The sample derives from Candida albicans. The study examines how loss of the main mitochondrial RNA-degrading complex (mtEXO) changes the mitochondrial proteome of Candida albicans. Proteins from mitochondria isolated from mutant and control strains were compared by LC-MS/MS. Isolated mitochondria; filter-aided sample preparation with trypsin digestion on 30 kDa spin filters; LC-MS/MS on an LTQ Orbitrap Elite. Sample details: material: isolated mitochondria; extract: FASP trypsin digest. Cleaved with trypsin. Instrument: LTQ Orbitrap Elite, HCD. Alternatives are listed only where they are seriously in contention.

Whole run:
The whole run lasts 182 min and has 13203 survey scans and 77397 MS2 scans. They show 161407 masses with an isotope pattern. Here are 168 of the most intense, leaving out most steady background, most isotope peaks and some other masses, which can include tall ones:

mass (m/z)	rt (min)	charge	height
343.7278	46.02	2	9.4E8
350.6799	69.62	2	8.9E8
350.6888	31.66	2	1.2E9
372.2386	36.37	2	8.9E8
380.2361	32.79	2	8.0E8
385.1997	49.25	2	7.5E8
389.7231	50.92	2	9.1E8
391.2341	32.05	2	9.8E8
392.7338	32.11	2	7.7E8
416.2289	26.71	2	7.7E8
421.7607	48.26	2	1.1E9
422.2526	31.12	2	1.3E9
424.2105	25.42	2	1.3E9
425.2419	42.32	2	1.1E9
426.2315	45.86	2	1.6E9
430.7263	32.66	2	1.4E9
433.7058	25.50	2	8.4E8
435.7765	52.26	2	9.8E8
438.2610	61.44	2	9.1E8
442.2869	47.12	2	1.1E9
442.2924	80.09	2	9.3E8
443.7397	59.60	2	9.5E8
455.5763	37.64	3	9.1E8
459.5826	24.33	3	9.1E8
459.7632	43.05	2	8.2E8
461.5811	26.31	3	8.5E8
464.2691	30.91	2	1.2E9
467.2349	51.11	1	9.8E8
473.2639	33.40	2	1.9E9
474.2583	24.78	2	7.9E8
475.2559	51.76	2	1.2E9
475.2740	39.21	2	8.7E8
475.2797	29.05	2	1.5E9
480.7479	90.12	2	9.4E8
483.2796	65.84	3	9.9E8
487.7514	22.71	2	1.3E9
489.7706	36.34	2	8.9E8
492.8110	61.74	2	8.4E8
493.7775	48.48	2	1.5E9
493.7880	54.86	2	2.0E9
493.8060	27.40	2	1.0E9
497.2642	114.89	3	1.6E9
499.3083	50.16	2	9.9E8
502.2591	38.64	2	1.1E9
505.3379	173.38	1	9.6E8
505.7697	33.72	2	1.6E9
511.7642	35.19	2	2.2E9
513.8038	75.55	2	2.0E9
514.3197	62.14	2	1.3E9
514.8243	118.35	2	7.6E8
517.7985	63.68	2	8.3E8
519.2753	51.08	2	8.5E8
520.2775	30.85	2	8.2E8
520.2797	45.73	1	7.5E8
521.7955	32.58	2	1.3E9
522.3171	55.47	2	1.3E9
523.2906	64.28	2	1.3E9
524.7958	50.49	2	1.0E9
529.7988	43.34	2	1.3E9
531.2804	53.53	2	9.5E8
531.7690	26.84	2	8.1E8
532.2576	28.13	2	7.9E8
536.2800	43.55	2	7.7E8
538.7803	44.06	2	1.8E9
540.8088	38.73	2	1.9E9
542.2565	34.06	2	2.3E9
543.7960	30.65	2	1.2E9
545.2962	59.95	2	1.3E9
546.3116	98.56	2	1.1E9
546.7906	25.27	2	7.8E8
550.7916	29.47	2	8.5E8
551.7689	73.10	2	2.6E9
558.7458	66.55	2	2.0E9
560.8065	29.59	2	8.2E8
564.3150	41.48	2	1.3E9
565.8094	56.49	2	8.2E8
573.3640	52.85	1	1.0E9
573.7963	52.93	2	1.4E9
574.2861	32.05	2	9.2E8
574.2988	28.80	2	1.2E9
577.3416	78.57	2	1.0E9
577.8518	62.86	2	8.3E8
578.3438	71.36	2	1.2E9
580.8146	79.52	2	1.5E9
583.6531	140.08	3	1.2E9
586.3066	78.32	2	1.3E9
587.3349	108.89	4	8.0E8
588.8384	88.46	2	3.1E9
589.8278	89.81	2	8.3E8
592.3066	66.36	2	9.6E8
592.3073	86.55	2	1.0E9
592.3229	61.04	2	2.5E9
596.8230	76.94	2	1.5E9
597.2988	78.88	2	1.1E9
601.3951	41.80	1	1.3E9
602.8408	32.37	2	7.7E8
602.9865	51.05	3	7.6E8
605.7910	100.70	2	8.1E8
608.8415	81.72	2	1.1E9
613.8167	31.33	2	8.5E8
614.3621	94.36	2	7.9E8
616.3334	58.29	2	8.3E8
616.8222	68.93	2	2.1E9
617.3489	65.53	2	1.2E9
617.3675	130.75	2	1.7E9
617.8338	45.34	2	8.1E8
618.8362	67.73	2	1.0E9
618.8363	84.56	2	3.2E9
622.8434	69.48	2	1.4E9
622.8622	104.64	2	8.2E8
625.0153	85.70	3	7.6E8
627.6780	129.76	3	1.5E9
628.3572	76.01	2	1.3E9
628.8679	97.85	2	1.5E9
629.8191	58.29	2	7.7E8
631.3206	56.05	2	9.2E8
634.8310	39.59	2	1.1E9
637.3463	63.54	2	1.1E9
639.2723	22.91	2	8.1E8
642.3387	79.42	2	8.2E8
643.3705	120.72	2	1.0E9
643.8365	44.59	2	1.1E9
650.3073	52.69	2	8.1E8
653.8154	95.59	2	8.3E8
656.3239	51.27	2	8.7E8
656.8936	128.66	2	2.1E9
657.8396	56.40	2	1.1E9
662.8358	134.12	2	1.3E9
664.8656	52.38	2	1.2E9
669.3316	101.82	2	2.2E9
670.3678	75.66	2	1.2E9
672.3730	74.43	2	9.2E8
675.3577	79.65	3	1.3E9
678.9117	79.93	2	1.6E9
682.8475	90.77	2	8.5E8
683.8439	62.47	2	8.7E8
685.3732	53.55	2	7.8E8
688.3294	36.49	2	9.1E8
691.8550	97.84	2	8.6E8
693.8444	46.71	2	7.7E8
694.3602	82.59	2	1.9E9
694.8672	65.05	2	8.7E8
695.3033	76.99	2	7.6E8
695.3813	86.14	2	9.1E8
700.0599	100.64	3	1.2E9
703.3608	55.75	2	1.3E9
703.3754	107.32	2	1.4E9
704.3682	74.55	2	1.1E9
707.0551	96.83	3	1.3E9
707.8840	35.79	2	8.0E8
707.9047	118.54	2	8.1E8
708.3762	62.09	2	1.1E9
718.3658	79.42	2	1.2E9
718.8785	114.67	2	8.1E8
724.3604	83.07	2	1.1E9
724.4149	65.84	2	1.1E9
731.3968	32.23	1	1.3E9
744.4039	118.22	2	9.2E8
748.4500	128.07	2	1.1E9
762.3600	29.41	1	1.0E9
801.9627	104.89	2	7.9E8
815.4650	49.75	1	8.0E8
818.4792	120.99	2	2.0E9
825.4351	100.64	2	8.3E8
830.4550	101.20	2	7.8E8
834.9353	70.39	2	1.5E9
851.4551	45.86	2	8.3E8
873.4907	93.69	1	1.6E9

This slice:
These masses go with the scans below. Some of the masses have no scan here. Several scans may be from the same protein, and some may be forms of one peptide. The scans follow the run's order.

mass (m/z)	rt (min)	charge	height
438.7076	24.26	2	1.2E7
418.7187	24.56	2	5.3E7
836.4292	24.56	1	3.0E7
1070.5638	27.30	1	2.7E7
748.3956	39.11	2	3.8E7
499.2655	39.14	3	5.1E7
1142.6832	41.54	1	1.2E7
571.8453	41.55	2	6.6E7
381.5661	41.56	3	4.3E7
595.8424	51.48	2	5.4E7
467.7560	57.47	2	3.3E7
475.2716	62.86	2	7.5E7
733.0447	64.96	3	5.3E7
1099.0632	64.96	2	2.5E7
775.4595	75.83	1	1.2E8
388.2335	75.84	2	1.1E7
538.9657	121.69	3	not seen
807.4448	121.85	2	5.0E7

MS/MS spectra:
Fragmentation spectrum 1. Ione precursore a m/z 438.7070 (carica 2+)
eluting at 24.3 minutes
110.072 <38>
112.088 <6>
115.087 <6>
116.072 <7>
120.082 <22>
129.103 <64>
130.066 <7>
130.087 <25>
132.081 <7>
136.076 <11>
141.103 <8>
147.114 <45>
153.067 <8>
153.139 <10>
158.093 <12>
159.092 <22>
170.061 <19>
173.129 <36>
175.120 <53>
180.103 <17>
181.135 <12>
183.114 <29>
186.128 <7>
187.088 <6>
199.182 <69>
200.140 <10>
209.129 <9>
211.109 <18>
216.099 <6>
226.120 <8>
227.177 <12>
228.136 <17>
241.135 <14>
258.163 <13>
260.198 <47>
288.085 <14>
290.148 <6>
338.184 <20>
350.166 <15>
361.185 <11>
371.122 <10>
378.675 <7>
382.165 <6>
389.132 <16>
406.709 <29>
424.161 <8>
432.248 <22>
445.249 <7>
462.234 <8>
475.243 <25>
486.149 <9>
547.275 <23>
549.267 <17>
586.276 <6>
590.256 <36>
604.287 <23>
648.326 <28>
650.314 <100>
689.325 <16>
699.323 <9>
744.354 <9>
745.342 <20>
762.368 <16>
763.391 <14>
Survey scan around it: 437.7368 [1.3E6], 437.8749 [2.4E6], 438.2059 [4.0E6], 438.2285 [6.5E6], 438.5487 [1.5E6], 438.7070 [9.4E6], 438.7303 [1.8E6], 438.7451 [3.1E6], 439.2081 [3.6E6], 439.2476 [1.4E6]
Ion assignments: 175.120 [y1], 290.148 [y2], 590.256 [y5], 689.325 [y6], 158.093 [y1-17], 258.163 [a2], 112.088 [imm(R-17)], 159.092 [imm(W)]
Match: WVGNEDR as its M+1 isotope, 0.80 or none of these, 0.20

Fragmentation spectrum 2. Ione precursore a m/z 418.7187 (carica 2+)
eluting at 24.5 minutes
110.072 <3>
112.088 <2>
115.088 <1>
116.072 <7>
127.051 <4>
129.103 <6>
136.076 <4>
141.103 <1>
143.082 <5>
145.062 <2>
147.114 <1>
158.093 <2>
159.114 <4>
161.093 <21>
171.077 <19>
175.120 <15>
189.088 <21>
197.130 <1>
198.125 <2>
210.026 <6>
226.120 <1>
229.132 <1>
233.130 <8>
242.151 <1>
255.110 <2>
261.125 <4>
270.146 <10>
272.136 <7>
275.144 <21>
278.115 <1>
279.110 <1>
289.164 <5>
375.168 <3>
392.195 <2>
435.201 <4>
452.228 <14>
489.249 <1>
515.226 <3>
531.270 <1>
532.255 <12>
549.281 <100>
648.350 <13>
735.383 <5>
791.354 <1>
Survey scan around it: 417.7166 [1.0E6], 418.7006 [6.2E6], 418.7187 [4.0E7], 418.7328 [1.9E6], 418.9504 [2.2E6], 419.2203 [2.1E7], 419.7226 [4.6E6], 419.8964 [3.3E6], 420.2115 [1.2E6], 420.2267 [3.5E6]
Ion assignments: 175.120 [y1], 289.164 [y2], 452.228 [y3], 549.281 [y4], 275.144 [y4^2], 648.350 [y5], 735.383 [y6], 189.088 [b2], 158.093 [y1-17], 272.136 [y2-17], 435.201 [y3-17], 531.270 [y4-18], 532.255 [y4-17], 171.077 [b2-18], 270.146 [b3-18], 161.093 [a2], 197.130 [internal VP], 233.130 [internal PY-28], 261.125 [internal PY], 278.115 [internal YN], 375.168 [internal PYN], 112.088 [imm(R-17)], 136.076 [imm(Y)]
Match: TSVPYNR, 0.99
Source protein: Small ribosomal subunit protein uS8m (CAALFM_C202270CA, Q5ALN2)

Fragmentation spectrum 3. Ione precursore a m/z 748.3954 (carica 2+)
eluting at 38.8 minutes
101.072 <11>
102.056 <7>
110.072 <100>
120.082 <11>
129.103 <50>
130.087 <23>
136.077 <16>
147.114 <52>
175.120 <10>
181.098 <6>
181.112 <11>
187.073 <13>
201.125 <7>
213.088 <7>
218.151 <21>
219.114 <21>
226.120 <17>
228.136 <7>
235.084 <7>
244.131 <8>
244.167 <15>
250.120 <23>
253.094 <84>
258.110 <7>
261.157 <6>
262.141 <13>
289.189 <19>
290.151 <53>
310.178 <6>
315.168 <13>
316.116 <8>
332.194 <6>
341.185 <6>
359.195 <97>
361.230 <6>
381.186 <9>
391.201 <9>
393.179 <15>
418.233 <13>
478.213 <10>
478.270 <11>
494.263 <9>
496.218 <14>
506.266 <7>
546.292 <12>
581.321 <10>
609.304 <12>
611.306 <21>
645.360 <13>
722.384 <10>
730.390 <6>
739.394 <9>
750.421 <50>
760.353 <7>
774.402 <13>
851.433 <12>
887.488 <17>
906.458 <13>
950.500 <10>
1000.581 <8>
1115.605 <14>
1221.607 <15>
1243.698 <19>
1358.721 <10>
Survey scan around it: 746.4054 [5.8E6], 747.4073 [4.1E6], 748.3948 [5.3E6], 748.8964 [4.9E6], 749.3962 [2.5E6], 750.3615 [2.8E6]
Ion assignments: 147.114 [y1], 218.151 [y2], 289.189 [y3], 418.233 [y4], 546.292 [y5], 645.360 [y6], 774.402 [y7], 887.488 [y8], 1000.581 [y9], 1115.605 [y10], 1243.698 [y11], 1358.721 [y12], 253.094 [b2], 381.186 [b3], 496.218 [b4], 609.304 [b5], 722.384 [b6], 851.433 [b7], 950.500 [b8], 129.103 [y1-18], 130.087 [y1-17], 201.125 [y2-17], 235.084 [b2-18], 739.394 [precursor-18^2], 228.136 [internal VQ], 244.131 [internal DK], 258.110 [internal QE], 101.072 [imm(Q)], 102.056 [imm(E)], 110.072 [imm(H)]
Match: HDKDILEVQEAAK, 0.99
Source protein: Small ribosomal subunit protein uS8m (CAALFM_C202270CA, Q5ALN2)

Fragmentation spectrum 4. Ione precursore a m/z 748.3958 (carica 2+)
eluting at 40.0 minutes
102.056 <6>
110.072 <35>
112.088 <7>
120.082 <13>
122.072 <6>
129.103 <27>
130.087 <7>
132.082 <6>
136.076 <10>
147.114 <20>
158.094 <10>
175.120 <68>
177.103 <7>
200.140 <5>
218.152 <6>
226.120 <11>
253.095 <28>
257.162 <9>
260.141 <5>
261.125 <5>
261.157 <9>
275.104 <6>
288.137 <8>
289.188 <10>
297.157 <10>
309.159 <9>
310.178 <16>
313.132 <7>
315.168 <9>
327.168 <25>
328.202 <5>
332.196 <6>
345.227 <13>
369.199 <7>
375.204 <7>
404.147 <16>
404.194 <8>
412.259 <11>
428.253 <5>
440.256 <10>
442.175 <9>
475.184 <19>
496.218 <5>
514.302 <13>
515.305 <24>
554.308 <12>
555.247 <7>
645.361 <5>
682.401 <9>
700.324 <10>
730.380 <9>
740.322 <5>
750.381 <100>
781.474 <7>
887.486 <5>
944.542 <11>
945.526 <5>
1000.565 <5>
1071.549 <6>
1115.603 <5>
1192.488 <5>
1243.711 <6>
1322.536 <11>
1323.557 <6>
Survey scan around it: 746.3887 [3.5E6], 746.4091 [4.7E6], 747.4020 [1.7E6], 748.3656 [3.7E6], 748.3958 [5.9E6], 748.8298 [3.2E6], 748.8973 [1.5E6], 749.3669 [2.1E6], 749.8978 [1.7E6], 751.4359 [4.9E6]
The same precursor as scan 3. The peaks in common include scan 3's y1, y2, y3, y6, y8, y9, y10 and y11.
Ion assignments: 147.114 [y1], 218.152 [y2], 289.188 [y3], 645.361 [y6], 887.486 [y8], 1000.565 [y9], 1115.603 [y10], 1243.711 [y11], 253.095 [b2], 496.218 [b4], 129.103 [y1-18], 130.087 [y1-17], 200.140 [y2-18], 102.056 [imm(E)], 110.072 [imm(H)]
Match: HDKDILEVQEAAK, 0.99
Source protein: Small ribosomal subunit protein uS8m (CAALFM_C202270CA, Q5ALN2)

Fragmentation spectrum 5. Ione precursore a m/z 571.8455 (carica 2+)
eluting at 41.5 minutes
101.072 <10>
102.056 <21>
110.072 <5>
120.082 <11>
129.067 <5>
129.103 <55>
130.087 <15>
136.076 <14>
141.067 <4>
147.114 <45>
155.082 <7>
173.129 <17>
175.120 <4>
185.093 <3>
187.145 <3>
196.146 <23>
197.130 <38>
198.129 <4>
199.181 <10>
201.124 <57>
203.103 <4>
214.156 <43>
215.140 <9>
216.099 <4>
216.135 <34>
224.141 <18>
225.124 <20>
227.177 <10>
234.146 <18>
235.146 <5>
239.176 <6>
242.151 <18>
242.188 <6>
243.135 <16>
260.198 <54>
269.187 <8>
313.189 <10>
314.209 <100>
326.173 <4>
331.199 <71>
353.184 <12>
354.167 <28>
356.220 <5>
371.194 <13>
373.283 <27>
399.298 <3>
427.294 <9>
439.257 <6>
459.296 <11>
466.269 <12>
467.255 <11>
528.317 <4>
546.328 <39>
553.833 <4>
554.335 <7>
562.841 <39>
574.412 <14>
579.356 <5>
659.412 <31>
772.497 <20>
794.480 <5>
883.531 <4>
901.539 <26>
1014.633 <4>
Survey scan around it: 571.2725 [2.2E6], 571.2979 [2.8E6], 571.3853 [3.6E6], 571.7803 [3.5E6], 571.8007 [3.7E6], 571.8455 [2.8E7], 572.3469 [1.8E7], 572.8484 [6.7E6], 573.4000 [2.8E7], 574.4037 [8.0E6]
Ion assignments: 147.114 [y1], 234.146 [y2], 331.199 [y3], 459.296 [y4], 546.328 [y5], 659.412 [y6], 772.497 [y7], 901.539 [y8], 1014.633 [y9], 242.151 [b2], 371.194 [b3], 129.103 [y1-18], 130.087 [y1-17], 216.135 [y2-18], 313.189 [y3-18], 528.317 [y5-18], 883.531 [y8-18], 224.141 [b2-18], 225.124 [b2-17], 353.184 [b3-18], 354.167 [b3-17], 466.269 [b4-18], 467.255 [b4-17], 579.356 [b5-18], 794.480 [b7-18], 101.072 [a1], 214.156 [a2], 562.841 [precursor-18^2], 173.129 [internal IS-28], 185.093 [internal PS], 199.181 [internal LI-28], 201.124 [internal IS], 215.140 [internal LE-28], 227.177 [internal LI], 243.135 [internal LE], 314.209 [internal LIS], 356.220 [internal LEL], 102.056 [imm(E)]
Match: QLELISKPSK, 0.99
Source protein: Small ribosomal subunit protein uS8m (CAALFM_C202270CA, Q5ALN2)

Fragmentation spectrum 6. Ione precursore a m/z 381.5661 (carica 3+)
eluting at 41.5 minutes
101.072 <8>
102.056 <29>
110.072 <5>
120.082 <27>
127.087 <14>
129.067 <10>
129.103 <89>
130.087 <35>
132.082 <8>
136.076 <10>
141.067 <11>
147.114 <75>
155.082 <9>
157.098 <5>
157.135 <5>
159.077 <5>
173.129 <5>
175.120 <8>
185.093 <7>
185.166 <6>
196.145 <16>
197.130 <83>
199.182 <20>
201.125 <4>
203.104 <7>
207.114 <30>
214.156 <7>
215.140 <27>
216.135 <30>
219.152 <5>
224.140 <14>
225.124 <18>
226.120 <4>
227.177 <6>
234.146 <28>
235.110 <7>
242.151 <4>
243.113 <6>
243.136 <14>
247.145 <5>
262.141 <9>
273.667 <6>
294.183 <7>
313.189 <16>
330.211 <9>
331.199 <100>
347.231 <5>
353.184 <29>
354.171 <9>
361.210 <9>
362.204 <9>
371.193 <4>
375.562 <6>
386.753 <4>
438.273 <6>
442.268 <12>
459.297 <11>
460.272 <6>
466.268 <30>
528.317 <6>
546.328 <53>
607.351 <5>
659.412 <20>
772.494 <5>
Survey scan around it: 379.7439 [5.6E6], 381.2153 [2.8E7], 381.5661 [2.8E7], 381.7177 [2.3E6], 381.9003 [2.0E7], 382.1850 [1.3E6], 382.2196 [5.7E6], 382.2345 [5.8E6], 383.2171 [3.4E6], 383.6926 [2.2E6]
Same neutral mass as scan 5, at another charge and at about the same time. The peaks in common include that scan's b3, y1, y2, y3, y4, y5, y6 and y7.
Ion assignments: 147.114 [y1], 234.146 [y2], 331.199 [y3], 459.297 [y4], 546.328 [y5], 273.667 [y5^2], 659.412 [y6], 330.211 [y6^2], 772.494 [y7], 386.753 [y7^2], 242.151 [b2], 371.193 [b3], 129.103 [y1-18], 130.087 [y1-17], 216.135 [y2-18], 313.189 [y3-18], 157.098 [y3-18^2], 442.268 [y4-17], 528.317 [y5-18], 224.140 [b2-18], 225.124 [b2-17], 353.184 [b3-18], 354.171 [b3-17], 466.268 [b4-18], 101.072 [a1], 214.156 [a2], 375.562 [precursor-18^3], 173.129 [internal IS-28], 185.093 [internal PS], 199.182 [internal LI-28], 201.125 [internal IS], 215.140 [internal LE-28], 227.177 [internal LI], 243.136 [internal LE], 102.056 [imm(E)]
Match: QLELISKPSK, 0.99
Source protein: Small ribosomal subunit protein uS8m (CAALFM_C202270CA, Q5ALN2)

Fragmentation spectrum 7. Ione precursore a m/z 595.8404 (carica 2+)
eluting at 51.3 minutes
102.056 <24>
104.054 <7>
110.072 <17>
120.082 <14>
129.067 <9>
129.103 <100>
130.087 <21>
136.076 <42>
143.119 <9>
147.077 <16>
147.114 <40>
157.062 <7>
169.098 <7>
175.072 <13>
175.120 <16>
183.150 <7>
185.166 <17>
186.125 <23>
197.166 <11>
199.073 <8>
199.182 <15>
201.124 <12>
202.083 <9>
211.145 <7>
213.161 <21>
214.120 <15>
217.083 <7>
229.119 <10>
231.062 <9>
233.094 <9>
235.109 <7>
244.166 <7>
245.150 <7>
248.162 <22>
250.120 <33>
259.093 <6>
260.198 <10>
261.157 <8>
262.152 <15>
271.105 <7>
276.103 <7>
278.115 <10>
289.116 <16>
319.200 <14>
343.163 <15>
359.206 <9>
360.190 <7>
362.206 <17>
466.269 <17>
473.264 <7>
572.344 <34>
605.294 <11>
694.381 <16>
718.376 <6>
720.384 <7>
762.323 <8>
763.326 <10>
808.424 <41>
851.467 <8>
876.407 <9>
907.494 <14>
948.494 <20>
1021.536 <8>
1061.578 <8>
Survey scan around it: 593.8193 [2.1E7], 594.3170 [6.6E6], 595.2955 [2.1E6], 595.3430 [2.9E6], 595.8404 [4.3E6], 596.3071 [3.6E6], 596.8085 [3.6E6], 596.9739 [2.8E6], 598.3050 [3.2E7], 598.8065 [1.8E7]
Ion assignments: 147.114 [y1], 260.198 [y2], 720.384 [y6], 948.494 [y8], 1061.578 [y9], 129.103 [y1-18], 130.087 [y1-17], 102.056 [imm(E)]
Match: KIDLTTEEIK as its M+1 isotope, 0.90
Source protein: Small ribosomal subunit protein uS8m (CAALFM_C202270CA, Q5ALN2)

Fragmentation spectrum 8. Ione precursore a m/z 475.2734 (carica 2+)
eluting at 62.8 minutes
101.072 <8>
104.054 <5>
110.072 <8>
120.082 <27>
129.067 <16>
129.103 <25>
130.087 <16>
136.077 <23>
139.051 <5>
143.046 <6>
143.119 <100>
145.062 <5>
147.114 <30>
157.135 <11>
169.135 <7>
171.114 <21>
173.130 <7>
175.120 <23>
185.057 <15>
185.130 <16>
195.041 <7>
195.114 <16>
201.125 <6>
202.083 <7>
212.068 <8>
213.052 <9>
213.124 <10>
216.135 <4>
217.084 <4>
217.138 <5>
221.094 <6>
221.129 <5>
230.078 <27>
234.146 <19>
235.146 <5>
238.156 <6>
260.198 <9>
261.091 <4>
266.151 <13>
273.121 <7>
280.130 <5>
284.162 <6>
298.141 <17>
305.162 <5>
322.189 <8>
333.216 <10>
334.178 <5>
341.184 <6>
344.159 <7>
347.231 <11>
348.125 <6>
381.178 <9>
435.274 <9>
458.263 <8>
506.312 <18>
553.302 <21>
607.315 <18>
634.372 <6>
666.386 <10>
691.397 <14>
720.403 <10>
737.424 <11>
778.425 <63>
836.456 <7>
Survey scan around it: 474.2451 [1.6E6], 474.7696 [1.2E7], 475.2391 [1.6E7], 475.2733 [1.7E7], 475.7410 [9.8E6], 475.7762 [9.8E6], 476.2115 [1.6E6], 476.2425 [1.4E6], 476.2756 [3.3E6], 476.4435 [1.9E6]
Ion assignments: 175.120 [y1], 322.189 [y2], 435.274 [y3], 506.312 [y4], 634.372 [y5], 691.397 [y6], 778.425 [y7], 171.114 [b2], 305.162 [y2-17], 143.119 [a2], 273.121 [internal SGQ], 344.159 [internal SGQA], 101.072 [imm(Q)], 120.082 [imm(F)]
Match: GISGQALFR as its M+1 isotope, 0.99
Source protein: Small ribosomal subunit protein uS8m (CAALFM_C202270CA, Q5ALN2)

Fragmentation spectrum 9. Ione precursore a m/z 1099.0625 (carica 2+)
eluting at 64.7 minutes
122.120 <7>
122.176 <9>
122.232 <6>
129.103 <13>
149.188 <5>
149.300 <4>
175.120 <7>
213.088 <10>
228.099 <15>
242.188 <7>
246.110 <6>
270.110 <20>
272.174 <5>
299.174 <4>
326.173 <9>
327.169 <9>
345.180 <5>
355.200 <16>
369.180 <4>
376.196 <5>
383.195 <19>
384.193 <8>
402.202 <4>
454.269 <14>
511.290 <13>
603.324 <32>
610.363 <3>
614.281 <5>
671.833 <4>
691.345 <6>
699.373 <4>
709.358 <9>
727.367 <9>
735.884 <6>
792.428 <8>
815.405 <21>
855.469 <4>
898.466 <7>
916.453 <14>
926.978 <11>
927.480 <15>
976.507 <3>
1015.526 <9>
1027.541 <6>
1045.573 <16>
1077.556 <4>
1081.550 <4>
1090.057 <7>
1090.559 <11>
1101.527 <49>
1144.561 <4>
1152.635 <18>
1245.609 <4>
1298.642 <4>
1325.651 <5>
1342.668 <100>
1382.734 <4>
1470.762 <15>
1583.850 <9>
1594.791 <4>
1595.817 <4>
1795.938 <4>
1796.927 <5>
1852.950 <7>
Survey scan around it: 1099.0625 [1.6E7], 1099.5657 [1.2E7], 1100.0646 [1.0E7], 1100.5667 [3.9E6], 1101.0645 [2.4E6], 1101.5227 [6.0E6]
Ion assignments: 175.120 [y1], 376.196 [y3], 603.324 [y5], 815.405 [y7], 916.453 [y8], 1015.526 [y9], 1144.561 [y10], 1245.609 [y11], 1342.668 [y12], 671.833 [y12^2], 1470.762 [y13], 735.884 [y13^2], 1583.850 [y14], 792.428 [y14^2], 1795.938 [y16], 898.466 [y16^2], 1852.950 [y17], 926.978 [y17^2], 976.507 [y18^2], 246.110 [b3], 345.180 [b4], 402.202 [b5], 614.281 [b7], 727.367 [b8], 855.469 [b9], 1382.734 [b14], 1594.791 [b16], 1325.651 [y12-17], 228.099 [b3-18], 327.169 [b4-18], 384.193 [b5-18], 709.358 [b8-18], 699.373 [a8], 1090.057 [precursor-18^2], 1090.559 [precursor-17^2], 213.088 [internal PD], 242.188 [internal LK], 270.110 [internal GPD], 326.173 [internal PDL], 355.200 [internal TVGP], 369.180 [internal VGPD], 383.195 [internal GPDL], 454.269 [internal PDLK], 927.480 [y17^2 iso1], 1796.927 [y16 iso1]
Match: GSTVGPDLKPTEVTPDNINSR, 0.99
Source protein: Small ribosomal subunit protein uS8m (CAALFM_C202270CA, Q5ALN2)

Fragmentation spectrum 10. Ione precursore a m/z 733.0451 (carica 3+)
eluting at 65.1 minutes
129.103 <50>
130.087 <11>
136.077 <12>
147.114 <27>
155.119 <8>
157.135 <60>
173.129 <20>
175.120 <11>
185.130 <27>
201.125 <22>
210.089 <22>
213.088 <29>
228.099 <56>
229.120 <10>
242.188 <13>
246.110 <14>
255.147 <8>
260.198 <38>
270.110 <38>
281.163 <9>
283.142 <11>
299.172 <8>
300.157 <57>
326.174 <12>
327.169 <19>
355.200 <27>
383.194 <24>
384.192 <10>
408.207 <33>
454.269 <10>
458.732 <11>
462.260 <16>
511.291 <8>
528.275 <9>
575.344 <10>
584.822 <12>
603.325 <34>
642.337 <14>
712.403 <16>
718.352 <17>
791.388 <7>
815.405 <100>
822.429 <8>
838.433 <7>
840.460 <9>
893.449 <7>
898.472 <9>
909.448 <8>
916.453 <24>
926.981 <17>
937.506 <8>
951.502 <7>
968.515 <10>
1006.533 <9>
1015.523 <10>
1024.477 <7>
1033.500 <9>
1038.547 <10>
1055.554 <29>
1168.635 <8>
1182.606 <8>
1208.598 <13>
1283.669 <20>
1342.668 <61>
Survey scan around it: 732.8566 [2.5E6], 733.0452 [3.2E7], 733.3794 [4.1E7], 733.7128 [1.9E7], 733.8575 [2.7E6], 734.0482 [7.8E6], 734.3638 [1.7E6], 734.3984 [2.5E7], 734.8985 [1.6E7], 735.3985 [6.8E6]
The same neutral mass as scan 9, at another charge and at about the same time. Recurring here: scan 9's y1, y5, y7, y8, y9, y12, y16^2 and y17^2.
Ion assignments: 175.120 [y1], 603.325 [y5], 718.352 [y6], 815.405 [y7], 408.207 [y7^2], 916.453 [y8], 458.732 [y8^2], 1015.523 [y9], 1342.668 [y12], 898.472 [y16^2], 926.981 [y17^2], 246.110 [b3], 1182.606 [b12], 228.099 [b3-18], 327.169 [b4-18], 384.192 [b5-18], 838.433 [b9-17], 270.110 [internal GPD], 326.174 [internal PDL], 355.200 [internal TVGP], 383.194 [internal GPDL], 454.269 [internal PDLK]
Match: GSTVGPDLKPTEVTPDNINSR, 0.99
Source protein: Small ribosomal subunit protein uS8m (CAALFM_C202270CA, Q5ALN2)

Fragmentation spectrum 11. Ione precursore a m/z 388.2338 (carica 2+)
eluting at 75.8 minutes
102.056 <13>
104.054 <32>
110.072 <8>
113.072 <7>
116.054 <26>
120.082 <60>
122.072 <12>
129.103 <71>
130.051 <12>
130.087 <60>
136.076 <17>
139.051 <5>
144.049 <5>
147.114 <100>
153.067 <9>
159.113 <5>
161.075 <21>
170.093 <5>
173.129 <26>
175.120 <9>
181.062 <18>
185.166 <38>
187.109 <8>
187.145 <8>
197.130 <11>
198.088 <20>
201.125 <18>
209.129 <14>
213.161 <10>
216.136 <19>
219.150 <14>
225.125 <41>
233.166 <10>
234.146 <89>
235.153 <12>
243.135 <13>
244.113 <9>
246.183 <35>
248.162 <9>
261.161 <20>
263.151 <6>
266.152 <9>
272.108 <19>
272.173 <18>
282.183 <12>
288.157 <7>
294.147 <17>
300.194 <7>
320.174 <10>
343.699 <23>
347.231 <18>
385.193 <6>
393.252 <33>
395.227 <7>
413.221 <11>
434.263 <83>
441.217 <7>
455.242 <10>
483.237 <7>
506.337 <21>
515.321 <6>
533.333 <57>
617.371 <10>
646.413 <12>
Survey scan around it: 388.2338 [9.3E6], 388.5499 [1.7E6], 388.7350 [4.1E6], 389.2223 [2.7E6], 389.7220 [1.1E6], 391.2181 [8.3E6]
Ion assignments: 147.114 [y1], 234.146 [y2], 347.231 [y3], 434.263 [y4], 533.333 [y5], 646.413 [y6], 130.051 [b1], 243.135 [b2], 129.103 [y1-18], 130.087 [y1-17], 216.136 [y2-18], 515.321 [y5-18], 225.125 [b2-18], 102.056 [a1], 282.183 [internal LVS-18], 288.157 [internal SLS], 300.194 [internal LVS]
Match: (ac)-SLVSLSK, 0.95
Source protein: Small ribosomal subunit protein uS8m (CAALFM_C202270CA, Q5ALN2)

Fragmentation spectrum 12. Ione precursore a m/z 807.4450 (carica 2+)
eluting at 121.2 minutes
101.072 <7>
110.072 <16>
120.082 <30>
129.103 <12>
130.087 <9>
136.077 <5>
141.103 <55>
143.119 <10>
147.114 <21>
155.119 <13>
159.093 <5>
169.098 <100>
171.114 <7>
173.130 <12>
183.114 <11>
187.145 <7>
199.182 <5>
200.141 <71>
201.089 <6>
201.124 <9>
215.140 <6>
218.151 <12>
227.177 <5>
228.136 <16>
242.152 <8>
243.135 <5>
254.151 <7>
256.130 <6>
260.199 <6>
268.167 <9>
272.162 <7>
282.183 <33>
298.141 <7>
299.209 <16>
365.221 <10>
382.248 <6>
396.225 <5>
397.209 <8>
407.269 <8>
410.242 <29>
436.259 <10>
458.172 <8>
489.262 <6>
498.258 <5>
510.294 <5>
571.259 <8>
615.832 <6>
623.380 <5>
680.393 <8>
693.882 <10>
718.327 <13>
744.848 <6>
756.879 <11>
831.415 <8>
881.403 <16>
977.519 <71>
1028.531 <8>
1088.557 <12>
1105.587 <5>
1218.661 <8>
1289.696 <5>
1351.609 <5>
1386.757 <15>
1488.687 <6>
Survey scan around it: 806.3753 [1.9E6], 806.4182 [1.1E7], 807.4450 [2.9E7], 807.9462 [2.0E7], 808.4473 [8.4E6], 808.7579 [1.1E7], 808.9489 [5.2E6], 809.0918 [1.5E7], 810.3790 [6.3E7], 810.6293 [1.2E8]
Ion assignments: 147.114 [y1], 260.199 [y2], 407.269 [y3], 680.393 [y5], 977.519 [y8], 489.262 [y8^2], 1105.587 [y9], 1218.661 [y10], 1289.696 [y11], 1386.757 [y12], 693.882 [y12^2], 228.136 [b2], 396.225 [b4], 129.103 [y1-18], 130.087 [y1-17], 1088.557 [y9-17], 200.141 [a2], 282.183 [internal IPA], 298.141 [internal PAE], 410.242 [internal PALQ], 458.172 [internal PAEC(cam)], 571.259 [internal PAEC(cam)I], 718.327 [internal PAEC(cam)IF], 101.072 [imm(Q)], 120.082 [imm(F)]
Match: NIPALQPAEC(cam)IFIK, 0.99
Source protein: Small ribosomal subunit protein uS8m (CAALFM_C202270CA, Q5ALN2)

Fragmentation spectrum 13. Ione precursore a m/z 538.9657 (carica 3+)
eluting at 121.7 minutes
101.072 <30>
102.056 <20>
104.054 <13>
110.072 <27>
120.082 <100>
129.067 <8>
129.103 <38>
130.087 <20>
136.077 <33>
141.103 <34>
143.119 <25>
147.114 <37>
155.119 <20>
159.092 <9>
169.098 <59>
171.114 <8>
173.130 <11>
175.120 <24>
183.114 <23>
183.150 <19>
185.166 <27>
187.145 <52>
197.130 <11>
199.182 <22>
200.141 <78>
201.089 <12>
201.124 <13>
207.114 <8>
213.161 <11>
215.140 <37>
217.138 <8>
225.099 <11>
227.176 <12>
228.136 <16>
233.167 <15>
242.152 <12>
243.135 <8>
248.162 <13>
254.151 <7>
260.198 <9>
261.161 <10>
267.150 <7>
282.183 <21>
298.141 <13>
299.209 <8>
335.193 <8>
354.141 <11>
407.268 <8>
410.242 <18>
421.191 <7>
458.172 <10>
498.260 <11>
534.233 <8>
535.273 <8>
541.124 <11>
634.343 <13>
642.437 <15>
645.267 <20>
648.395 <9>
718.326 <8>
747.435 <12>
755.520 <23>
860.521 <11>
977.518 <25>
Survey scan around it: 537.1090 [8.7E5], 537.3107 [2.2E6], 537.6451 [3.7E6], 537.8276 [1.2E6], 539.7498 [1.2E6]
Ion assignments: 147.114 [y1], 260.198 [y2], 407.268 [y3], 977.518 [y8], 228.136 [b2], 129.103 [y1-18], 130.087 [y1-17], 200.141 [a2], 282.183 [internal IPA], 298.141 [internal PAE], 410.242 [internal PALQ], 421.191 [internal C(cam)IF], 458.172 [internal PAEC(cam)], 718.326 [internal PAEC(cam)IF], 101.072 [imm(Q)], 102.056 [imm(E)], 120.082 [imm(F)]
Match: NIPALQPAEC(cam)IFIK as its M+1 isotope, 0.80 or none of these, 0.20
Source protein: Small ribosomal subunit protein uS8m (CAALFM_C202270CA, Q5ALN2), if the peptide is right

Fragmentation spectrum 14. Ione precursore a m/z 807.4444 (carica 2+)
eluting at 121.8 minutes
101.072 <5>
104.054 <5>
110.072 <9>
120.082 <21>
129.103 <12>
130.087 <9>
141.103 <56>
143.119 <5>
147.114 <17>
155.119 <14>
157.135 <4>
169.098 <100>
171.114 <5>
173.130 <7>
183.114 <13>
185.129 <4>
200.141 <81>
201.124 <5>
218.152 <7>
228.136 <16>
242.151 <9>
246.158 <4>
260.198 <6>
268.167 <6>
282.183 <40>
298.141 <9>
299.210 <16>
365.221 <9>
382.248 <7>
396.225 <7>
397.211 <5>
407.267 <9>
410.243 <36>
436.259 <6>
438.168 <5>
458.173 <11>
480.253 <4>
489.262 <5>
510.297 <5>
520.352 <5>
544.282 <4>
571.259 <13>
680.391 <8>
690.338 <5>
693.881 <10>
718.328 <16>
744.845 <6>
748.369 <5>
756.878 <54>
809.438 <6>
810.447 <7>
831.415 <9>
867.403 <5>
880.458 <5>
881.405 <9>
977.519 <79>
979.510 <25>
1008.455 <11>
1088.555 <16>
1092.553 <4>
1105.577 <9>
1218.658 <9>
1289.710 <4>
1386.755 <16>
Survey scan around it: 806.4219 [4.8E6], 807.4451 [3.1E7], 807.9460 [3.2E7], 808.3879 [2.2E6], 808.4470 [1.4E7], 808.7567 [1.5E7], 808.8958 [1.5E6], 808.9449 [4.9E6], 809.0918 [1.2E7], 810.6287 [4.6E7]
The same precursor as scan 12. The peaks in common include scan 12's y3, y8, y8^2, y9, y10, y11, y12 and y12^2.
Ion assignments: 147.114 [y1], 260.198 [y2], 407.267 [y3], 520.352 [y4], 880.458 [y7], 977.519 [y8], 489.262 [y8^2], 1105.577 [y9], 1218.658 [y10], 1289.710 [y11], 1386.755 [y12], 693.881 [y12^2], 228.136 [b2], 396.225 [b4], 129.103 [y1-18], 130.087 [y1-17], 480.253 [y8-18^2], 1088.555 [y9-17], 544.282 [y9-18^2], 200.141 [a2], 282.183 [internal IPA], 298.141 [internal PAE], 410.243 [internal PALQ], 458.173 [internal PAEC(cam)], 571.259 [internal PAEC(cam)I], 718.328 [internal PAEC(cam)IF], 101.072 [imm(Q)], 120.082 [imm(F)]
Match: NIPALQPAEC(cam)IFIK, 0.99
Source protein: Small ribosomal subunit protein uS8m (CAALFM_C202270CA, Q5ALN2)

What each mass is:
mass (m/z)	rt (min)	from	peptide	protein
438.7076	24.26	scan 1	WVGNEDR as its M+1 isotope (uncertain)	-
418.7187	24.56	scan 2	TSVPYNR	Small ribosomal subunit protein uS8m (Q5ALN2)
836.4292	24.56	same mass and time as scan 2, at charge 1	TSVPYNR	Small ribosomal subunit protein uS8m (Q5ALN2)
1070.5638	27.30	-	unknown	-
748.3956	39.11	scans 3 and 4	HDKDILEVQEAAK	Small ribosomal subunit protein uS8m (Q5ALN2)
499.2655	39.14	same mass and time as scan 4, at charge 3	HDKDILEVQEAAK	Small ribosomal subunit protein uS8m (Q5ALN2)
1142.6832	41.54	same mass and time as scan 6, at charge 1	QLELISKPSK	Small ribosomal subunit protein uS8m (Q5ALN2)
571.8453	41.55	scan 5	QLELISKPSK	Small ribosomal subunit protein uS8m (Q5ALN2)
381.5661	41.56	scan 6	QLELISKPSK	Small ribosomal subunit protein uS8m (Q5ALN2)
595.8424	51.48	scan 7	KIDLTTEEIK as its M+1 isotope	Small ribosomal subunit protein uS8m (Q5ALN2)
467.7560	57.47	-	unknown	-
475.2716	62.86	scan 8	GISGQALFR as its M+1 isotope	Small ribosomal subunit protein uS8m (Q5ALN2)
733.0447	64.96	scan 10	GSTVGPDLKPTEVTPDNINSR	Small ribosomal subunit protein uS8m (Q5ALN2)
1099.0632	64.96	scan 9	GSTVGPDLKPTEVTPDNINSR	Small ribosomal subunit protein uS8m (Q5ALN2)
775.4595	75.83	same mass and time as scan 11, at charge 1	(ac)-SLVSLSK	Small ribosomal subunit protein uS8m (Q5ALN2)
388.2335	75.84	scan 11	(ac)-SLVSLSK	Small ribosomal subunit protein uS8m (Q5ALN2)
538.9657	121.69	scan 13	NIPALQPAEC(cam)IFIK as its M+1 isotope (uncertain)	Small ribosomal subunit protein uS8m (Q5ALN2), if the peptide is right
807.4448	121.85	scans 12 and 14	NIPALQPAEC(cam)IFIK	Small ribosomal subunit protein uS8m (Q5ALN2)

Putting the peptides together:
- Scans 2, 3, 4, 5, 6, 7, 8, 9, 10, 11, 12 and 14: 8 peptides of Small ribosomal subunit protein uS8m (CAALFM_C202270CA, Q5ALN2). These scans cover residues 2-8, 24-30, 51-71, 88-107, 117-143 and 145-153 of its 155 residues. Scan 13 may belong here too.